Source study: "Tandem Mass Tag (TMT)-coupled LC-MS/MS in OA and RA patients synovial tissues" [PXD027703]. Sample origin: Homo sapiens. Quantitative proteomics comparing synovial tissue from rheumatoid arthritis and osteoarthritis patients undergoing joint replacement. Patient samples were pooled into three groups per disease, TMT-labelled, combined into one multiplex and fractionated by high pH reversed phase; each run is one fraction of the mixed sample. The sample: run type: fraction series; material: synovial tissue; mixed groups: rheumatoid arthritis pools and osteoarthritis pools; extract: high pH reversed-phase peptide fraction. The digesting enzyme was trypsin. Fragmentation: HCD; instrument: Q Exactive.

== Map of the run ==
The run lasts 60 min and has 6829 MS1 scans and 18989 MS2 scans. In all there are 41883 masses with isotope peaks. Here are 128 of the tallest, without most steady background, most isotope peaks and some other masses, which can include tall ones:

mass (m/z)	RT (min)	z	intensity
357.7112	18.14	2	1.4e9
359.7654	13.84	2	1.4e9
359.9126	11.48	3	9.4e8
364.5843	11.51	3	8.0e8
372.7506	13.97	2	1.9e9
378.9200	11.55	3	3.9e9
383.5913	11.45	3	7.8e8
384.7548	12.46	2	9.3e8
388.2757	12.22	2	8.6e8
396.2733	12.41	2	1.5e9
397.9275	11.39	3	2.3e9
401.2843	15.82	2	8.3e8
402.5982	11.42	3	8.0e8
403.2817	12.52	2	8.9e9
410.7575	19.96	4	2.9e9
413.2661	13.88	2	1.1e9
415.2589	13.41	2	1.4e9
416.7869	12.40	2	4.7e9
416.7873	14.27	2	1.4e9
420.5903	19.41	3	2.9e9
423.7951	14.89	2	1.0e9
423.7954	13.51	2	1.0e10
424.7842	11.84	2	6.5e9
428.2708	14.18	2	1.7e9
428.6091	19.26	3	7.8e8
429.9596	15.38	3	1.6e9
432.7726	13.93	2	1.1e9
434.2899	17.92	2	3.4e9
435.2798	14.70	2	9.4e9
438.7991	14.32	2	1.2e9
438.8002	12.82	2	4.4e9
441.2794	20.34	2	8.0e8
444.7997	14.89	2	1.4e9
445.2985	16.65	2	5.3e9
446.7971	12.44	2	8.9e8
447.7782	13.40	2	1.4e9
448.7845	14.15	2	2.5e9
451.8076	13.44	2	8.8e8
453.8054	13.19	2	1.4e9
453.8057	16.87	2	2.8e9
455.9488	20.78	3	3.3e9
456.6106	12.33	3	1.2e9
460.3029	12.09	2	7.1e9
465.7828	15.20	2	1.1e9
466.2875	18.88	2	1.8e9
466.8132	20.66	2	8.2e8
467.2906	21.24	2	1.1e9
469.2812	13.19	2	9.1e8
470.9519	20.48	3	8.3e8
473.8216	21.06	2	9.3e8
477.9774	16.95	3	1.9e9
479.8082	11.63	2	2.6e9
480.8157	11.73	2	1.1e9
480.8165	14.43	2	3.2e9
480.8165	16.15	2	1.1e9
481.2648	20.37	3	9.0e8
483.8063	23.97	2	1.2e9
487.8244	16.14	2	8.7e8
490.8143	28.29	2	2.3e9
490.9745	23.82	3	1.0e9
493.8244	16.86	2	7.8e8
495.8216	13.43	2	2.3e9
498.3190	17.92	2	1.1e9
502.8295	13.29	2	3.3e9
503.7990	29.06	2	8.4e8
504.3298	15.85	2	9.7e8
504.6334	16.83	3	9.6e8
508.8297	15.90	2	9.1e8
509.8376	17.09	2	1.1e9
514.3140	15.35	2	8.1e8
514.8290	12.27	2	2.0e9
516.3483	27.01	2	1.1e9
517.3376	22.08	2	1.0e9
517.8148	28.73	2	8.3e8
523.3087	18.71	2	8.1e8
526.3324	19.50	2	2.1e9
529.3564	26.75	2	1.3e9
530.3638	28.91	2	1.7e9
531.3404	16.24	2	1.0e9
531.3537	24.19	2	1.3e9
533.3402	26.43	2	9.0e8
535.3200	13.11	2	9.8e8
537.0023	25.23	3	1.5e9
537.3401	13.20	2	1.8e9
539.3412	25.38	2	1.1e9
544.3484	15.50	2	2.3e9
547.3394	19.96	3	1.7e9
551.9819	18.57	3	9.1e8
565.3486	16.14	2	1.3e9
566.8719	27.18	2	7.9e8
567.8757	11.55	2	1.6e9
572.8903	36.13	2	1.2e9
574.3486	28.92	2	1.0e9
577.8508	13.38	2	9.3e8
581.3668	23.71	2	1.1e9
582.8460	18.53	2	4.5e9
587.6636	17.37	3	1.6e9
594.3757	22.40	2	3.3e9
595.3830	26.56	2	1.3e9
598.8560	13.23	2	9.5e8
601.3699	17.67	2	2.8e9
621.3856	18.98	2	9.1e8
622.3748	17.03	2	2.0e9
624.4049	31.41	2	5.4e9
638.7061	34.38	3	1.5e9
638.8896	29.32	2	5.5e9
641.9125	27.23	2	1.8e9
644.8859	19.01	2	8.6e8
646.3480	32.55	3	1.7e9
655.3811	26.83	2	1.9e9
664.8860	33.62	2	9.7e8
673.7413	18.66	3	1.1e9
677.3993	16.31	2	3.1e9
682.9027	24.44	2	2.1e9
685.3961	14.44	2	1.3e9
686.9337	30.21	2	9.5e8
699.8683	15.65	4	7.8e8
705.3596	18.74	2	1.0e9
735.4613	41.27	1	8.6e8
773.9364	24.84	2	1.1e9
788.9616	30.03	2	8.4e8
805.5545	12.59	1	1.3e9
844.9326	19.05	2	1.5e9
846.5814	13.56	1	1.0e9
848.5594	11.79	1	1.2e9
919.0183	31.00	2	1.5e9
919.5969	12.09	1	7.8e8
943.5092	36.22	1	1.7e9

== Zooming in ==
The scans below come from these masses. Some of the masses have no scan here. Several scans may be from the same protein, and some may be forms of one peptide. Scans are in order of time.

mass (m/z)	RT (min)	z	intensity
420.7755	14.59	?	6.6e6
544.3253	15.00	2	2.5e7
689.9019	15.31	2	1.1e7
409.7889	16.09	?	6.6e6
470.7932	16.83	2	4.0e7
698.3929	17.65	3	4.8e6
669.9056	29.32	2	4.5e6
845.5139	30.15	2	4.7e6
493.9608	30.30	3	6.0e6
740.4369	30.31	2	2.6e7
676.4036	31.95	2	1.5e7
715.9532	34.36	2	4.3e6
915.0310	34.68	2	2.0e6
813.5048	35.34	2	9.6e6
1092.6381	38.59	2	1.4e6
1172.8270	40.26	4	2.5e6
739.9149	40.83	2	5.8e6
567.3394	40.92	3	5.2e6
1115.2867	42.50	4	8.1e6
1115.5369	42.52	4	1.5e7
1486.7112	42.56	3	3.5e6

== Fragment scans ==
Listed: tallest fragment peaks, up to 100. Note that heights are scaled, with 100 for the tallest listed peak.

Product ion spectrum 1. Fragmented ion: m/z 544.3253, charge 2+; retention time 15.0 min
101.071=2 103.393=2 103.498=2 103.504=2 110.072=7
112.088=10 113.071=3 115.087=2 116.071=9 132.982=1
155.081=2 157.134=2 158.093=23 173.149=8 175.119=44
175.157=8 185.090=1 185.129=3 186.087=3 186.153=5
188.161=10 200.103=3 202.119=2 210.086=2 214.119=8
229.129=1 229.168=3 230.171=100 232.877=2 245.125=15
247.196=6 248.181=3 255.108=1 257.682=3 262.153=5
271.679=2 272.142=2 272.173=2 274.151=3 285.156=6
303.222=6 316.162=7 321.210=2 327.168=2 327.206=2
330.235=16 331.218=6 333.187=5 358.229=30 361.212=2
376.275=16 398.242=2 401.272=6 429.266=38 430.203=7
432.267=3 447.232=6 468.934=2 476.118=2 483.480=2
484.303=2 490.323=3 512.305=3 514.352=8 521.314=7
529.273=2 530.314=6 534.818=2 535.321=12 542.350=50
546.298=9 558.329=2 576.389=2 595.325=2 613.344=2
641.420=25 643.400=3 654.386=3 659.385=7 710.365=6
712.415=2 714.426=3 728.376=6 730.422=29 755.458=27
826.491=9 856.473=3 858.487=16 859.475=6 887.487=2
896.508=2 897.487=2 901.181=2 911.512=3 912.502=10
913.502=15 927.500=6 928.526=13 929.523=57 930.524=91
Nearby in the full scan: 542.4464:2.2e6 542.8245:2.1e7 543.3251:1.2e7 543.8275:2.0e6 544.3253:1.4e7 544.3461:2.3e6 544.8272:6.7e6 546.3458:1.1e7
Sequence: [+229.1629]-QAIVNASR
Conf.: 99%
Assigned peaks:
Imm-Q: 101.071
Imm-R-NH3: 112.088
int AI-CO: 157.134
y1-NH3: 158.093
y1: 175.119
int AI: 185.129
int NA: 186.087
int VN: 214.119
whole tag: 230.171
y2-NH3: 245.125
y2: 262.153
int VNA: 285.156
y3-NH3: 316.162
a1: 330.235
y3: 333.187
b1: 358.229
int AIVN: 398.242
a2: 401.272
b2: 429.266
y4-NH3: 430.203
y4: 447.232
a3: 514.352
y5-NH3: 529.273
prec-H2O++: 535.321
b3: 542.350
y5: 546.298
b4: 641.420
y6: 659.385
y7-H2O: 712.415
y7: 730.422
b5: 755.458
b6: 826.491
b7-NH3: 896.508

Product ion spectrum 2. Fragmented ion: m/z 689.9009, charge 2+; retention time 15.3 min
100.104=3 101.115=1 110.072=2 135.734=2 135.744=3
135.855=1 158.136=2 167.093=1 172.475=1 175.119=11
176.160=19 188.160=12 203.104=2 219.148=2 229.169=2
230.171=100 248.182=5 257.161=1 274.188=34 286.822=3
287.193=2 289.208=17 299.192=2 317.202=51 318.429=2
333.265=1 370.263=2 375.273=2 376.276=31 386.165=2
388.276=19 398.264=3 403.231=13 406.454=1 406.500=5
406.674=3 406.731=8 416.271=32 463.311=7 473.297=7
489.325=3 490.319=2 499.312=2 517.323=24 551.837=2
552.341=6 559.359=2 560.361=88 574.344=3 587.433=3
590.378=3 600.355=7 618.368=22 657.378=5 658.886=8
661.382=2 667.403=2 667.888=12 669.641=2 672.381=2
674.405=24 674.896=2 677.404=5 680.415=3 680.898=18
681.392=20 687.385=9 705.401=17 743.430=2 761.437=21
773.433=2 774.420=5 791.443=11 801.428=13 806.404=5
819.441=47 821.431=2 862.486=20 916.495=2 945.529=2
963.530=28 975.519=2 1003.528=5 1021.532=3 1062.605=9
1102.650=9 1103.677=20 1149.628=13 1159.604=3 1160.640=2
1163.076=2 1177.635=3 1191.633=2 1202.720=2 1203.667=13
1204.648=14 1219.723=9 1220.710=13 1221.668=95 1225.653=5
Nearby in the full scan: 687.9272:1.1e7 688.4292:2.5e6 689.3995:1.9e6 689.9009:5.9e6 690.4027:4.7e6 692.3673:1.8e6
Sequence: [+229.1629]-SVTTSNPSK[+229.1629]
Conf.: 99%
Assigned peaks:
int TT: 203.104
whole tag: 230.171
a1: 289.208
b1: 317.202
y1: 376.276
int SNPS: 386.165
a2: 388.276
b2-H2O: 398.264
b2: 416.271
y2: 463.311
a3: 489.325
b3-H2O: 499.312
b3: 517.323
y3: 560.361
b4-H2O: 600.355
b4: 618.368
y4-NH3: 657.378
y4: 674.405
a5: 677.404
prec-H2O++: 680.898
prec-NH3++: 681.392
b5-H2O: 687.385
b5: 705.401
y5-H2O: 743.430
y5: 761.437
a6: 791.443
b6-H2O: 801.428
b6: 819.441
y6: 862.486
b7: 916.495
y7-H2O: 945.529
y7: 963.530
b8: 1003.528
y8: 1062.605

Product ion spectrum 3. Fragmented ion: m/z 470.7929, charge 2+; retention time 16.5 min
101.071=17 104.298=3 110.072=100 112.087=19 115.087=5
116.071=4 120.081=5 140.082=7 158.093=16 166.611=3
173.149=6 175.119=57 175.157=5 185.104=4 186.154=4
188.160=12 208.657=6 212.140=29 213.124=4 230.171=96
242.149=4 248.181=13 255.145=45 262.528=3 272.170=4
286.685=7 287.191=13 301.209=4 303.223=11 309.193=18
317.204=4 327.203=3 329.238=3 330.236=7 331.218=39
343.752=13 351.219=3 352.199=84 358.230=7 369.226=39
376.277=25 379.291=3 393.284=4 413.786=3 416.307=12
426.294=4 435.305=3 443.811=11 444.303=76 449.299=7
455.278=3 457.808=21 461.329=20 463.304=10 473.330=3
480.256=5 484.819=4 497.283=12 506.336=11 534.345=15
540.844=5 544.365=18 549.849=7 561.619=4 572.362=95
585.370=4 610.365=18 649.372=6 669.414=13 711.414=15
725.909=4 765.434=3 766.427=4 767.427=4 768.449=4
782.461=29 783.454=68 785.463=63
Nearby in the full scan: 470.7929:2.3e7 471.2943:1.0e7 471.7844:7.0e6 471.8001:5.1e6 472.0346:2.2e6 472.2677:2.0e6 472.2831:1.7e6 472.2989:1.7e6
Sequence: [+229.1629]-GAITPPR
Conf.: 45%
Assigned peaks:
Imm-R-NH3: 112.087
y1-NH3: 158.093
y1: 175.119
whole tag: 230.171
y2-NH3: 255.145
y2: 272.170
b1: 287.191
a2: 330.236
y3-NH3: 352.199
b2: 358.230
y3: 369.226
a4: 544.365
b4: 572.362
b5: 669.414

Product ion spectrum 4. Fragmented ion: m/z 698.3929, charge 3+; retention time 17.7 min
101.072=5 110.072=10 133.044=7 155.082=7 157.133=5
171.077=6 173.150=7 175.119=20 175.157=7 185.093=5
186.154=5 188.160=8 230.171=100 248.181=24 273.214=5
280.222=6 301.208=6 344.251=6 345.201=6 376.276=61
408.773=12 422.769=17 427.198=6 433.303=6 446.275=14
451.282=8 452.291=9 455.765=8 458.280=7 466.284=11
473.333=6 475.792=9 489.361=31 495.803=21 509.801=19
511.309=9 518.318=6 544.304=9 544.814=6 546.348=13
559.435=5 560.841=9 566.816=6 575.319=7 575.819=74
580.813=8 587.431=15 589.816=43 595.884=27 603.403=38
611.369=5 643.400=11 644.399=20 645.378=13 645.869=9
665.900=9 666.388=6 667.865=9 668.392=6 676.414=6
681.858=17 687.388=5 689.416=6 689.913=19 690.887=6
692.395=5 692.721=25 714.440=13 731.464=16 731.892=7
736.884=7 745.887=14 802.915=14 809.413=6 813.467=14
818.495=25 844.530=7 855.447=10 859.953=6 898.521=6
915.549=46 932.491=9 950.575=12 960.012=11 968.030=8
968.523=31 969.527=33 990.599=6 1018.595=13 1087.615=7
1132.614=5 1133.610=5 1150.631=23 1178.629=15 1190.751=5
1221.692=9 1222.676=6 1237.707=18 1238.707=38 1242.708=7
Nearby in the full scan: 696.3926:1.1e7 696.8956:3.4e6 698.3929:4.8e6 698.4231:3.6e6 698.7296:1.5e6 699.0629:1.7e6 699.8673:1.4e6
Sequence: [+229.1629]-K[+229.1629]QESSC[+57.0215]PSQNLK[+229.1629]
Conf.: 99%
Assigned peaks:
Imm-Q: 101.072
Imm-C(cam): 133.044
whole tag: 230.171
y1: 376.276
b3++: 422.769
y6++: 458.280
b4++: 466.284
y2: 489.361
b5++: 509.801
a1: 559.435
b6-H2O++: 580.813
b1: 587.431
b6++: 589.816
y3: 603.403
b8++: 681.858
prec-H2O+++: 692.395
prec-NH3+++: 692.721
y4-NH3: 714.440
y4: 731.464
b9-H2O++: 736.884
b9++: 745.887
b10++: 802.915
y5: 818.495
b3: 844.530
y6-NH3: 898.521
y6: 915.549
a5: 990.599
b5: 1018.595
a6: 1150.631
b6: 1178.629
Further peaks fit a co-eluting peptide: [+229.1629]-K[+229.1629]YAEAVTR/2 at m/z 698.42, with y1 175.119, y4 446.275, y5 575.319, y7 809.413, b4 950.575

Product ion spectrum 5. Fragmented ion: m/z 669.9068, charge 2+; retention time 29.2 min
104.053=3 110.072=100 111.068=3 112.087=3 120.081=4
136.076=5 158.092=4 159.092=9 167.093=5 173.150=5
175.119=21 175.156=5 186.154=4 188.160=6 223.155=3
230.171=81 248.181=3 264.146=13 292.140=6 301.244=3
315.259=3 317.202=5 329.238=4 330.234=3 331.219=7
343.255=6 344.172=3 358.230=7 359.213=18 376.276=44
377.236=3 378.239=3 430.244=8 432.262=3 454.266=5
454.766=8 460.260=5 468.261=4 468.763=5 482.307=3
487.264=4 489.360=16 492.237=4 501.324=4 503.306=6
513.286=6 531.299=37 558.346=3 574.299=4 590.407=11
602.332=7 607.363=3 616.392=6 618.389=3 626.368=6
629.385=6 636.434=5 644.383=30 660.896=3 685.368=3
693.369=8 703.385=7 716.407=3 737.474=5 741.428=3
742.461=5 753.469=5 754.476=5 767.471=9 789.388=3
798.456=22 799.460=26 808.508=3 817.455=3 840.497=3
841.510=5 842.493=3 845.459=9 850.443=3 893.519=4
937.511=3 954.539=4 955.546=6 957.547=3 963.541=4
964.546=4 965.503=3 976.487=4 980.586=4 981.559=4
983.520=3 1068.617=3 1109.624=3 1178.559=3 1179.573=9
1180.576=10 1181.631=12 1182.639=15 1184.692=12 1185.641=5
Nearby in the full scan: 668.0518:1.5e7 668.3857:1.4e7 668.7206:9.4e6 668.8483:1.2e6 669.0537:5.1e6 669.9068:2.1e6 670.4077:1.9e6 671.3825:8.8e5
Sequence: [+229.1629]-ETAATFLK[+229.1629]
Conf.: 99%
Assigned peaks:
Imm-F: 120.081
whole tag: 230.171
a1: 331.219
b1: 359.213
y1: 376.276
a2: 432.262
b2: 460.260
y2: 489.360
a3: 503.306
b3-H2O: 513.286
b3: 531.299
b4: 602.332
y3: 636.434
prec-H2O++: 660.896
b5-H2O: 685.368
b5: 703.385
y4: 737.474
y5: 808.508
b6: 850.443
b7: 963.541
b7 iso1: 964.546
y7: 980.586

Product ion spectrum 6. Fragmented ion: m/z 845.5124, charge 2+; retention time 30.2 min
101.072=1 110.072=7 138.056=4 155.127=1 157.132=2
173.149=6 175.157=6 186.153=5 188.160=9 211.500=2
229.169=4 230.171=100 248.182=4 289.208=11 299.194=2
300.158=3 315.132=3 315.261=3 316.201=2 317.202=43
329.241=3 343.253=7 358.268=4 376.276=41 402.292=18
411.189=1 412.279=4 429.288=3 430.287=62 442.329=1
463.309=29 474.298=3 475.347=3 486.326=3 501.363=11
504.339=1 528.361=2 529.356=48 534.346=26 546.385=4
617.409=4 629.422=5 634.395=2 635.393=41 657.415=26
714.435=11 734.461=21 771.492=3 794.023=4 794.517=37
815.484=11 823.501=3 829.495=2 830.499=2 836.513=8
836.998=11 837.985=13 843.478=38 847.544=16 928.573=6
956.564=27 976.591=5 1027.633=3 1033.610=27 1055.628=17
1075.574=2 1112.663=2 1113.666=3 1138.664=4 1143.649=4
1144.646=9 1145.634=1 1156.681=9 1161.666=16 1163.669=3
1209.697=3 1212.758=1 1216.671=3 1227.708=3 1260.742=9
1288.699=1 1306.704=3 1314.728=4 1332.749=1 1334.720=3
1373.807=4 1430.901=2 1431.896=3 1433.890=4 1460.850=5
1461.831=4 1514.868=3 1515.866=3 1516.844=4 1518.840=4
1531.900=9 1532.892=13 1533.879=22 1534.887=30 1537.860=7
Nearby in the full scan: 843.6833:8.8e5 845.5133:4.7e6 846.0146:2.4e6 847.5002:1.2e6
Sequence: [+229.1629]-SLVQGELVTASK[+229.1629]
Conf.: 99%
Assigned peaks:
Imm-Q: 101.072
whole tag: 230.171
a1: 289.208
int GEL: 300.158
int QGE: 315.132
b1: 317.202
y1-H2O: 358.268
y1: 376.276
a2: 402.292
b2-H2O: 412.279
b2: 430.287
y2: 463.309
a3: 501.363
b3: 529.356
y3: 534.346
a4: 629.422
y4: 635.393
b4: 657.415
b5: 714.435
y5: 734.461
a6: 815.484
prec-H2O++: 836.513
prec-NH3++: 836.998
b6: 843.478
y6: 847.544
a7: 928.573
b7: 956.564
y7: 976.591
a8: 1027.633
y8: 1033.610
b8: 1055.628
b9-H2O: 1138.664
y9-H2O: 1143.649
y9-NH3: 1144.646
b9: 1156.681
y9: 1161.666
b10-H2O: 1209.697
b10: 1227.708
y10: 1260.742

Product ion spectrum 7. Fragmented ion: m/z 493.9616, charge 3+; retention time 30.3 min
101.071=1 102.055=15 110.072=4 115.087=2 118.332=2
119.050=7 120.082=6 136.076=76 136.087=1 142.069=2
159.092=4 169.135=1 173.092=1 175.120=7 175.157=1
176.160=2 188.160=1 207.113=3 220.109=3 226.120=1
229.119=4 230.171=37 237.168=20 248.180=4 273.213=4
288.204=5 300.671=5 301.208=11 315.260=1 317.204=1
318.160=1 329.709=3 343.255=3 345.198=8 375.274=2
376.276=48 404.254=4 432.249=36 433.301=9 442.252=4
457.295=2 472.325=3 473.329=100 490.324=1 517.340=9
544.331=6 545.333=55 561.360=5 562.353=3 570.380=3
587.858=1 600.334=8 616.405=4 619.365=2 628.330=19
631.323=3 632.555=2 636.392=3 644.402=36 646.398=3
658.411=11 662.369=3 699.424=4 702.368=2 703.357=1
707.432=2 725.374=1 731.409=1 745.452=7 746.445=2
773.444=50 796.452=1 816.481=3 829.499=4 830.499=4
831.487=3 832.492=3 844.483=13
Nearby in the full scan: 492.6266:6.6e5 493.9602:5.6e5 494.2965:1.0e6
Sequence: [+229.1629]-AMIVEAYPK[+229.1629]
Conf.: 99%
Assigned peaks:
Imm-E: 102.055
Imm-Y: 136.076
int VE: 229.119
whole tag: 230.171
y2++: 237.168
a1: 273.213
b1: 301.208
y1: 376.276
a2: 404.254
b2: 432.249
y2: 473.329
a3: 517.340
b3: 545.333
a4: 616.405
y3-NH3: 619.365
y3: 636.392
b4: 644.402
y4: 707.432
a5: 745.452
b5: 773.444
b6: 844.483

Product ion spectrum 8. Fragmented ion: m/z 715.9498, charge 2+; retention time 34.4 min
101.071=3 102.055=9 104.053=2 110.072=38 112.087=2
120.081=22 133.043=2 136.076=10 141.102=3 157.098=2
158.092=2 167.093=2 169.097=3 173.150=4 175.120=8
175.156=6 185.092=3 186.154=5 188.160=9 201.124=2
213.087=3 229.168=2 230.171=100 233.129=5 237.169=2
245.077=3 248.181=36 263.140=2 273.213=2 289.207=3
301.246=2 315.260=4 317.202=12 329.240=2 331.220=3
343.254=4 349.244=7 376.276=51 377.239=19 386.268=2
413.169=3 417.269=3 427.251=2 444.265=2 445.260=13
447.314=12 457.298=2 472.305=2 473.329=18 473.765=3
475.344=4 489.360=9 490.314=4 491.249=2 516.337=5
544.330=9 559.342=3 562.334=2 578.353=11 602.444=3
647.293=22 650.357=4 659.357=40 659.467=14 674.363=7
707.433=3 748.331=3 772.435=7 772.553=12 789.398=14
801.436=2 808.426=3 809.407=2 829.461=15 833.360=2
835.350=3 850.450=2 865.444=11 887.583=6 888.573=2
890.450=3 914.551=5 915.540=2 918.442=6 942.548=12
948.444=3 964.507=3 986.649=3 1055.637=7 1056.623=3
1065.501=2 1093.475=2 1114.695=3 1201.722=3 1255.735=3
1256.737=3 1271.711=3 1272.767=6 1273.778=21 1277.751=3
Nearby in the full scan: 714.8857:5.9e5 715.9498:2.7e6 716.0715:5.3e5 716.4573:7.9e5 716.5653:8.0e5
Sequence: [+229.1629]-SQVDIGLIK[+229.1629]
Conf.: 99%
Assigned peaks:
Imm-Q: 101.071
whole tag: 230.171
a1: 289.207
b1: 317.202
y1: 376.276
a2: 417.269
b2-H2O: 427.251
b2: 445.260
y2: 489.360
a3: 516.337
b3: 544.330
y3: 602.444
b4: 659.357
y4: 659.467
prec-NH3++: 707.433
b5: 772.435
y5: 772.553
b6: 829.461
y6: 887.583
a7: 914.551
b7: 942.548
y7: 986.649
b8: 1055.637
y8: 1114.695

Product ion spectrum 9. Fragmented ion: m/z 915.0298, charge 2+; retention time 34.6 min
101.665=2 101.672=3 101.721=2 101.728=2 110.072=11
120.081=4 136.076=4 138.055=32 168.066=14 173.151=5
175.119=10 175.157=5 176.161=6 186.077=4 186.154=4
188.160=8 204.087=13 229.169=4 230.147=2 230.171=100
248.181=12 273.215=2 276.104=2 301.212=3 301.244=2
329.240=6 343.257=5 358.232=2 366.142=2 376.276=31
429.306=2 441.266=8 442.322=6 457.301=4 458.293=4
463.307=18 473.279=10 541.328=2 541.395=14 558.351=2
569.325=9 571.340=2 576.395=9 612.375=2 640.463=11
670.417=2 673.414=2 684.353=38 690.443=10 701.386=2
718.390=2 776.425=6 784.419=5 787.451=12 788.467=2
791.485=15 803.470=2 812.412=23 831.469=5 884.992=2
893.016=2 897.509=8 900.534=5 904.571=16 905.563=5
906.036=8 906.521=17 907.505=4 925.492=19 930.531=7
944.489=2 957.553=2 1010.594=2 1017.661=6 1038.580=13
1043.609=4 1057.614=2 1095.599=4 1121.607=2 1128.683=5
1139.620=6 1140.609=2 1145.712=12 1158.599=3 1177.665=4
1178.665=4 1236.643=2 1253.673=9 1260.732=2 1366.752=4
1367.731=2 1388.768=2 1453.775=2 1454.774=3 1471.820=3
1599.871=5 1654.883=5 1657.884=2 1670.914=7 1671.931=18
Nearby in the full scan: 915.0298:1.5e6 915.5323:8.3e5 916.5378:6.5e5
Sequence: [+229.1629]-PNQDQILTNLSK[+229.1629]
Conf.: 99%
Assigned peaks:
whole tag: 230.171
y1: 376.276
b2: 441.266
y2: 463.307
a3: 541.328
b3: 569.325
y3: 576.395
y4-NH3: 673.414
b4: 684.353
y4: 690.443
a5: 784.419
y5: 791.485
b5: 812.412
y6: 904.571
prec-H2O++: 906.036
prec-NH3++: 906.521
b6: 925.492
y7: 1017.661
b7: 1038.580
b8-H2O: 1121.607
y8-NH3: 1128.683
b8: 1139.620
y8: 1145.712
b9-NH3: 1236.643
b9: 1253.673
y9: 1260.732
b10: 1366.752
b11: 1453.775

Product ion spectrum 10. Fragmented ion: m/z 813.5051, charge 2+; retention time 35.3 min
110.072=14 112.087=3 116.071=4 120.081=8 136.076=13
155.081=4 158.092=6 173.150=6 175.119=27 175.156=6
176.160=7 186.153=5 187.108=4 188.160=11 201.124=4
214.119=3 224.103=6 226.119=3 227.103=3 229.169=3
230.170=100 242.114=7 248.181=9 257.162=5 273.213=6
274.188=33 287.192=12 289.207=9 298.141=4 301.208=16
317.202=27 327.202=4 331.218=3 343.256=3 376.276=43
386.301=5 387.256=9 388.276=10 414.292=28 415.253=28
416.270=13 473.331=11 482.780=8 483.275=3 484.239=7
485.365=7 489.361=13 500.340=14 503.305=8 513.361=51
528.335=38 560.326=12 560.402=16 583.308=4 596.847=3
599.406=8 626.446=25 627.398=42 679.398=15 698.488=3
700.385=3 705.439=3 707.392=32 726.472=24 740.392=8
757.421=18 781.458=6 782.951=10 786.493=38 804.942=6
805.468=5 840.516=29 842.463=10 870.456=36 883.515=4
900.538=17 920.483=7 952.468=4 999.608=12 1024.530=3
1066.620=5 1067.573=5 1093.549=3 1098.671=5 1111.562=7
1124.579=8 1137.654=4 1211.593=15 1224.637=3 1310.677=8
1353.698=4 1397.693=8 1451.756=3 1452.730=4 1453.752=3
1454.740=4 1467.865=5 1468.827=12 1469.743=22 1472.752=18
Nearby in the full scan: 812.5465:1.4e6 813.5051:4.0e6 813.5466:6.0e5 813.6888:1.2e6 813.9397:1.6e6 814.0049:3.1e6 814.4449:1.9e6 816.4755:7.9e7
Sequence: [+229.1629]-GQLVVNPEALK[+229.1629]
Conf.: 99%
Assigned peaks:
whole tag: 230.170
b1: 287.192
int PEA: 298.141
y1: 376.276
a2: 387.256
b2: 415.253
y2: 489.361
a3: 500.340
b3: 528.335
y3: 560.402
a4: 599.406
b4: 627.398
b5: 726.472
y5: 786.493
b6: 840.516
y6-NH3: 883.515
y6: 900.538
y7: 999.608
b8: 1066.620
y8: 1098.671
b9: 1137.654

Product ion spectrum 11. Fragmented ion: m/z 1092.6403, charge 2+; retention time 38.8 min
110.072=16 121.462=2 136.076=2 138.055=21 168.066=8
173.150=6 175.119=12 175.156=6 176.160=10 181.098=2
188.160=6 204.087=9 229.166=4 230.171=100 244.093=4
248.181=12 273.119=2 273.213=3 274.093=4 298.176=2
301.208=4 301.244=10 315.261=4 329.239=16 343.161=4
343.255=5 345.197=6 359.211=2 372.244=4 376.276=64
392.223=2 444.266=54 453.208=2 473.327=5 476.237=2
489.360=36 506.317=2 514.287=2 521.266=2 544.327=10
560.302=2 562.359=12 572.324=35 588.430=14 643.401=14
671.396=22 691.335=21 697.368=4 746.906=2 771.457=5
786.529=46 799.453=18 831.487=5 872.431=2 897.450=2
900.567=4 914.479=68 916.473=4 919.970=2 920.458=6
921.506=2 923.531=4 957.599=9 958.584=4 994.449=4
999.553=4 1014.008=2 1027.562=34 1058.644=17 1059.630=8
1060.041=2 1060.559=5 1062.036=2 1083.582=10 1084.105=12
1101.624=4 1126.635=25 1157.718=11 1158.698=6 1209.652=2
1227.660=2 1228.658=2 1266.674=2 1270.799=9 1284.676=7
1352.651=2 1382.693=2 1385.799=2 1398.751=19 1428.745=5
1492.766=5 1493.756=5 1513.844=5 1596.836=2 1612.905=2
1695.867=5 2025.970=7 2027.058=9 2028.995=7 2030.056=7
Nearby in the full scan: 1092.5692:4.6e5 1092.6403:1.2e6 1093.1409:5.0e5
Sequence: [+229.1629]-VDQVQDIVTGNPTVIK[+229.1629]
Conf.: 99%
Assigned peaks:
whole tag: 230.171
int DQ: 244.093
int TGN: 273.119
int PTV: 298.176
a1: 301.244
b1: 329.239
int DQV: 343.161
y1: 376.276
b2: 444.266
y2: 489.360
a3: 544.327
b3: 572.324
y3: 588.430
a4: 643.401
b4: 671.396
a5: 771.457
y5: 786.529
b5: 799.453
b6-NH3: 897.450
y6: 900.567
b6: 914.479
y7: 957.599
b7: 1027.562
y8: 1058.644
prec-NH3++: 1084.105
b8: 1126.635
y9: 1157.718
b9-H2O: 1209.652
b9: 1227.660
b9 iso1: 1228.658
b10-H2O: 1266.674
y10: 1270.799
y11: 1385.799
b11: 1398.751
b13: 1596.836

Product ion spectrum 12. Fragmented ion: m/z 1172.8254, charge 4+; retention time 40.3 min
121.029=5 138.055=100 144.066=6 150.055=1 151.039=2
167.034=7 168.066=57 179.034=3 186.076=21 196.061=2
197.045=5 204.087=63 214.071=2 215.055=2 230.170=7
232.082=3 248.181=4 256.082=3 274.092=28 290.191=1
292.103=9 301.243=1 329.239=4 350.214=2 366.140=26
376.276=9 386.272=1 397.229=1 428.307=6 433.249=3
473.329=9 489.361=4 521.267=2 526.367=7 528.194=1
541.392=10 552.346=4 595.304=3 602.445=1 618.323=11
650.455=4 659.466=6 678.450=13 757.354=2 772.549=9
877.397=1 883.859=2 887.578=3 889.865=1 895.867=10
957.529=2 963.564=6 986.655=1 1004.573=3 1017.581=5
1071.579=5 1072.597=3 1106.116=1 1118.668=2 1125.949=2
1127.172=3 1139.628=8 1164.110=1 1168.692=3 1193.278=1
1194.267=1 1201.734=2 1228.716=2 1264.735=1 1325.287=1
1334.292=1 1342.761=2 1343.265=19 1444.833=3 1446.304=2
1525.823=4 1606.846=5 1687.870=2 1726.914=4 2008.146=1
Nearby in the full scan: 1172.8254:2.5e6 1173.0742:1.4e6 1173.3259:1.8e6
Sequence: [+229.1629]-VVLHPNYSQVDIGLIK[+229.1629] carrying about 2434 Da of N-glycan of unsettled composition, taking the precursor as the M+1 isotope peak
Conf.: 90%
Assigned peaks:
oxonium HexNAc fragment: 138.055
oxonium HexNAc fragment: 144.066
oxonium HexNAc-2H2O: 168.066
oxonium HexNAc-H2O: 186.076
oxonium HexNAc: 204.087
whole tag: 230.170
oxonium NeuAc-H2O: 274.092
oxonium NeuAc: 292.103
a1: 301.243
b1: 329.239
oxonium HexHexNAc: 366.140
y1: 376.276
b2: 428.307
y2: 489.361
oxonium Hex2HexNAc: 528.194
b3: 541.392
y3: 602.445
a4: 650.455
y4: 659.466
b4: 678.450
y5: 772.549
y6: 887.578
Y0++: 1127.172
y9: 1201.734
Y1++: 1228.716

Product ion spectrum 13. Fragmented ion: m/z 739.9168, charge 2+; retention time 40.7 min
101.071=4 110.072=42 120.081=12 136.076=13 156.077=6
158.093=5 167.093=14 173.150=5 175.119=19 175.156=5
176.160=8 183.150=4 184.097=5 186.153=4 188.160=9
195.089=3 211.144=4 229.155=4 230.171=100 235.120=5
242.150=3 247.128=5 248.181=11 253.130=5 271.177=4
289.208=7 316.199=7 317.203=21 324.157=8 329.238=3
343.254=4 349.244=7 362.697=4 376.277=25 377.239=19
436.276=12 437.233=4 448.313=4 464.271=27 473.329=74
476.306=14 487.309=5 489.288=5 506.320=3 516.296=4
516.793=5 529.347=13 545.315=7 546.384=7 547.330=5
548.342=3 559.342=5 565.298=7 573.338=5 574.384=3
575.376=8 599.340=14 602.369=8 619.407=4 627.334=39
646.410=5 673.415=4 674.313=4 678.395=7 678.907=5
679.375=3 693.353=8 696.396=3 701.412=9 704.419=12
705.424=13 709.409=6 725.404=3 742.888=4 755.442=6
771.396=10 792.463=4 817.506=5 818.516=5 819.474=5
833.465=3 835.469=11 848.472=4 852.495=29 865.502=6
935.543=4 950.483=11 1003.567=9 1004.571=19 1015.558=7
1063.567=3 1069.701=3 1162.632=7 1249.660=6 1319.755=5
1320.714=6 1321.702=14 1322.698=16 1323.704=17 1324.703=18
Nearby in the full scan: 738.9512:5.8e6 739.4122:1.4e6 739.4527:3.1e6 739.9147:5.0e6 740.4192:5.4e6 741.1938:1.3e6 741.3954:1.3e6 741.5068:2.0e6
Sequence: [+229.1629]-SFYPPELQLR
Conf.: 99%
Assigned peaks:
Imm-Q: 101.071
Imm-F: 120.081
Imm-Y: 136.076
y1-NH3: 158.093
y1: 175.119
whole tag: 230.171
y2-NH3: 271.177
a1: 289.208
b1: 317.203
int PPE: 324.157
a2: 436.276
b2: 464.271
y4: 529.347
int PPELQ: 565.298
a3: 599.340
b3: 627.334
y6: 755.442
y7-NH3: 835.469
y7: 852.495
b6: 950.483
y8: 1015.558
b7: 1063.567
y9: 1162.632

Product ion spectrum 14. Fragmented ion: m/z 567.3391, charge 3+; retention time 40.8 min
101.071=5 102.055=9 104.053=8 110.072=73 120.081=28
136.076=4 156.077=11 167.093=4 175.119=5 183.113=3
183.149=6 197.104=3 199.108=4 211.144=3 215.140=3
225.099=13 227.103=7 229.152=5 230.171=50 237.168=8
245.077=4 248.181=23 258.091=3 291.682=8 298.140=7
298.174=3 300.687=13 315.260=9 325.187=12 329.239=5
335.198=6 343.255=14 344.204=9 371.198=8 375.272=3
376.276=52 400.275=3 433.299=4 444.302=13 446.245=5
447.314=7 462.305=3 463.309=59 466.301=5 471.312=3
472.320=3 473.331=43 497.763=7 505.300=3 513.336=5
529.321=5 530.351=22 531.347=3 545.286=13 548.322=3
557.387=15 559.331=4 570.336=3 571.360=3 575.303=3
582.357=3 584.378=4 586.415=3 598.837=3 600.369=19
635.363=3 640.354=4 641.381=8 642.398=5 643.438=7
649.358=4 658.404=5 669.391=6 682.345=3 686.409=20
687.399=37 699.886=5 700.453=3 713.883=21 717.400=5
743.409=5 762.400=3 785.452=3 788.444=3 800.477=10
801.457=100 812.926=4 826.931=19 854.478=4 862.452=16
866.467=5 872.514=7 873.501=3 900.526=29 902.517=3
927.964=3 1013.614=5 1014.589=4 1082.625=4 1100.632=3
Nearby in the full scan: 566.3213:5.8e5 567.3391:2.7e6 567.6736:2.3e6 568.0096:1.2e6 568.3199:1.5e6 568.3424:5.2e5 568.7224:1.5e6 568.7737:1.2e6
Sequence: [+229.1629]-ITLEDVISHSK[+229.1629]
Conf.: 99%
Assigned peaks:
Imm-E: 102.055
Imm-H: 110.072
int SH-CO: 197.104
int TL: 215.140
int SH: 225.099
whole tag: 230.171
int ED: 245.077
y3-H2O++: 291.682
y3++: 300.687
a1: 315.260
y4-H2O++: 335.198
b1: 343.255
y4++: 344.204
y1: 376.276
b2: 444.302
y2: 463.309
b3: 557.387
y3-H2O: 582.357
y3: 600.369
y4-H2O: 669.391
y4: 687.399
y5: 800.477
b5: 801.457
b6: 900.526
b7: 1013.614
y7: 1014.589
b8-H2O: 1082.625
b8: 1100.632

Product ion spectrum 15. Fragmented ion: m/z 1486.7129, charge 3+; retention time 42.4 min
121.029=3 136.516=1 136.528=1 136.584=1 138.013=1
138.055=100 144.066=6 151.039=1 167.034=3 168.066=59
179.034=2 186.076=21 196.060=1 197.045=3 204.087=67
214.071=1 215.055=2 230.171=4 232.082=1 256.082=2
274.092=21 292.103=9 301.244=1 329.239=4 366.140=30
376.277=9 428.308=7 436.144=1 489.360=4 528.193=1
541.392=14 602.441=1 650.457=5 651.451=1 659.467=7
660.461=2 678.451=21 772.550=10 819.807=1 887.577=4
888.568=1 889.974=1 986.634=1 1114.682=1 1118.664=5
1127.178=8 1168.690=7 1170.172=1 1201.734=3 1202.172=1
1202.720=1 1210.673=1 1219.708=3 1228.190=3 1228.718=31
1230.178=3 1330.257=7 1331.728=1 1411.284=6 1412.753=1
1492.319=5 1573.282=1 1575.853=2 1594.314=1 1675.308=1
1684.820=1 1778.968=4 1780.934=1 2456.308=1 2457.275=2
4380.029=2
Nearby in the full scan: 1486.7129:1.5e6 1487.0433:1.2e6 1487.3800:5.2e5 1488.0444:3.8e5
Sequence: [+229.1629]-VVLHPN[+2204.7724]YSQVDIGLIK[+229.1629]
Conf.: 90%
Assigned peaks:
oxonium HexNAc fragment: 138.055
oxonium HexNAc fragment: 144.066
oxonium HexNAc-2H2O: 168.066
oxonium HexNAc-H2O: 186.076
oxonium HexNAc: 204.087
whole tag: 230.171
oxonium NeuAc-H2O: 274.092
oxonium NeuAc: 292.103
a1: 301.244
b1: 329.239
oxonium HexHexNAc: 366.140
y1: 376.277
b2: 428.308
y2: 489.360
oxonium Hex2HexNAc: 528.193
b3: 541.392
y3: 602.441
a4: 650.457
y4: 659.467
b4: 678.451
y5: 772.550
y6: 887.577
Y0++: 1127.178
y9: 1201.734
Y1++: 1228.718
Y2++: 1330.257
Y3++: 1411.284
Y4++: 1492.319

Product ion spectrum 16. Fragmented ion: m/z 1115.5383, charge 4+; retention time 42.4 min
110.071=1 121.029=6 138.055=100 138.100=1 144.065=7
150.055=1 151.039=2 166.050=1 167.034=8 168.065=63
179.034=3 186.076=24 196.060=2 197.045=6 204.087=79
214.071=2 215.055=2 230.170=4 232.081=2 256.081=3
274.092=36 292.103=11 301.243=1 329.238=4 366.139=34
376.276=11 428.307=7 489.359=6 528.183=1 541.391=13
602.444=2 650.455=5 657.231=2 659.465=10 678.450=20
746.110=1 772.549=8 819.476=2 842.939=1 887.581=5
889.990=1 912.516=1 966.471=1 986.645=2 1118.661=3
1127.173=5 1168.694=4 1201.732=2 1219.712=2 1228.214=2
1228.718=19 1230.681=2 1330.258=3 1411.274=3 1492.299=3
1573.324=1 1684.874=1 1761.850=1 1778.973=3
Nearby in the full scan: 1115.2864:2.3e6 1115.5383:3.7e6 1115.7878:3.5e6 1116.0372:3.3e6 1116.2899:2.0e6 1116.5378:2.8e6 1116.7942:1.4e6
Sequence: [+229.1629]-VVLHPN[+2204.7724]YSQVDIGLIK[+229.1629] as its M+1 isotope
Conf.: 90%
Assigned peaks:
Imm-H: 110.071
oxonium HexNAc fragment: 138.055
oxonium HexNAc fragment: 144.065
oxonium HexNAc-2H2O: 168.065
oxonium HexNAc-H2O: 186.076
oxonium HexNAc: 204.087
whole tag: 230.170
oxonium NeuAc-H2O: 274.092
oxonium NeuAc: 292.103
a1: 301.243
b1: 329.238
oxonium HexHexNAc: 366.139
y1: 376.276
b2: 428.307
y2: 489.359
b3: 541.391
y3: 602.444
a4: 650.455
oxonium HexHexNAcNeuAc: 657.231
y4: 659.465
b4: 678.450
y5: 772.549
Y1+++: 819.476
y6: 887.581
y7: 986.645
Y0++: 1127.173
y9: 1201.732
Y1++: 1228.718
Y2++: 1330.258
Y3++: 1411.274
Y4++: 1492.299
Y5++: 1573.324

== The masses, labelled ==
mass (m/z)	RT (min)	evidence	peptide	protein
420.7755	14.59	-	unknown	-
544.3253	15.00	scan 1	[+229.1629]-QAIVNASR	CPNE3
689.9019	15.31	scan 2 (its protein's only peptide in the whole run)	[+229.1629]-SVTTSNPSK[+229.1629]	CSRP3 (rests on one peptide)
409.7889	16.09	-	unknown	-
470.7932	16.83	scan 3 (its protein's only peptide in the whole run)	[+229.1629]-GAITPPR (only a guess)	DGKB, if the peptide is right (rests on one peptide)
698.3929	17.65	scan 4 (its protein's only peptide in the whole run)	[+229.1629]-K[+229.1629]QESSC[+57.0215]PSQNLK[+229.1629]	APPL2 (rests on one peptide)
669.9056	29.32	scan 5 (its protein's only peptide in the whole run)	[+229.1629]-ETAATFLK[+229.1629]	NPLOC4 (rests on one peptide)
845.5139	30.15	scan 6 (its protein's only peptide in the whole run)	[+229.1629]-SLVQGELVTASK[+229.1629]	ADD1 (rests on one peptide)
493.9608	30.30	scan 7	[+229.1629]-AMIVEAYPK[+229.1629]	HADHB
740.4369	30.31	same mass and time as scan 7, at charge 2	[+229.1629]-AMIVEAYPK[+229.1629]	HADHB
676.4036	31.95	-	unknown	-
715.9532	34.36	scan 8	[+229.1629]-SQVDIGLIK[+229.1629]	HP
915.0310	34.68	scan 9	[+229.1629]-PNQDQILTNLSK[+229.1629]	PCOLCE
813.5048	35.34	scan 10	[+229.1629]-GQLVVNPEALK[+229.1629]	GBP2
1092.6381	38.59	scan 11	[+229.1629]-VDQVQDIVTGNPTVIK[+229.1629]	IQGAP2
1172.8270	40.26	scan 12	[+229.1629]-VVLHPNYSQVDIGLIK[+229.1629] carrying about 2434 Da of N-glycan of unsettled composition, taking the precursor as the M+1 isotope peak	HP
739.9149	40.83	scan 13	[+229.1629]-SFYPPELQLR	FCGRT
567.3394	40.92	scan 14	[+229.1629]-ITLEDVISHSK[+229.1629]	IQGAP2
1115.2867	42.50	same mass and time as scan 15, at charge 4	[+229.1629]-VVLHPN[+2204.7724]YSQVDIGLIK[+229.1629]	HP
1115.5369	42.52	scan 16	[+229.1629]-VVLHPN[+2204.7724]YSQVDIGLIK[+229.1629] as its M+1 isotope	HP
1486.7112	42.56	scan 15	[+229.1629]-VVLHPN[+2204.7724]YSQVDIGLIK[+229.1629]	HP

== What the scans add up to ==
- Scans 8, 12, 15 and 16: 2 peptides of Haptoglobin (HP, P00738). These scans cover residues 236-251 of its 406 residues.
- Scans 11 and 14: 2 peptides of Ras GTPase-activating-like protein IQGAP2 (IQGAP2, Q13576). These scans cover residues 840-850 and 951-966 of its 1575 residues.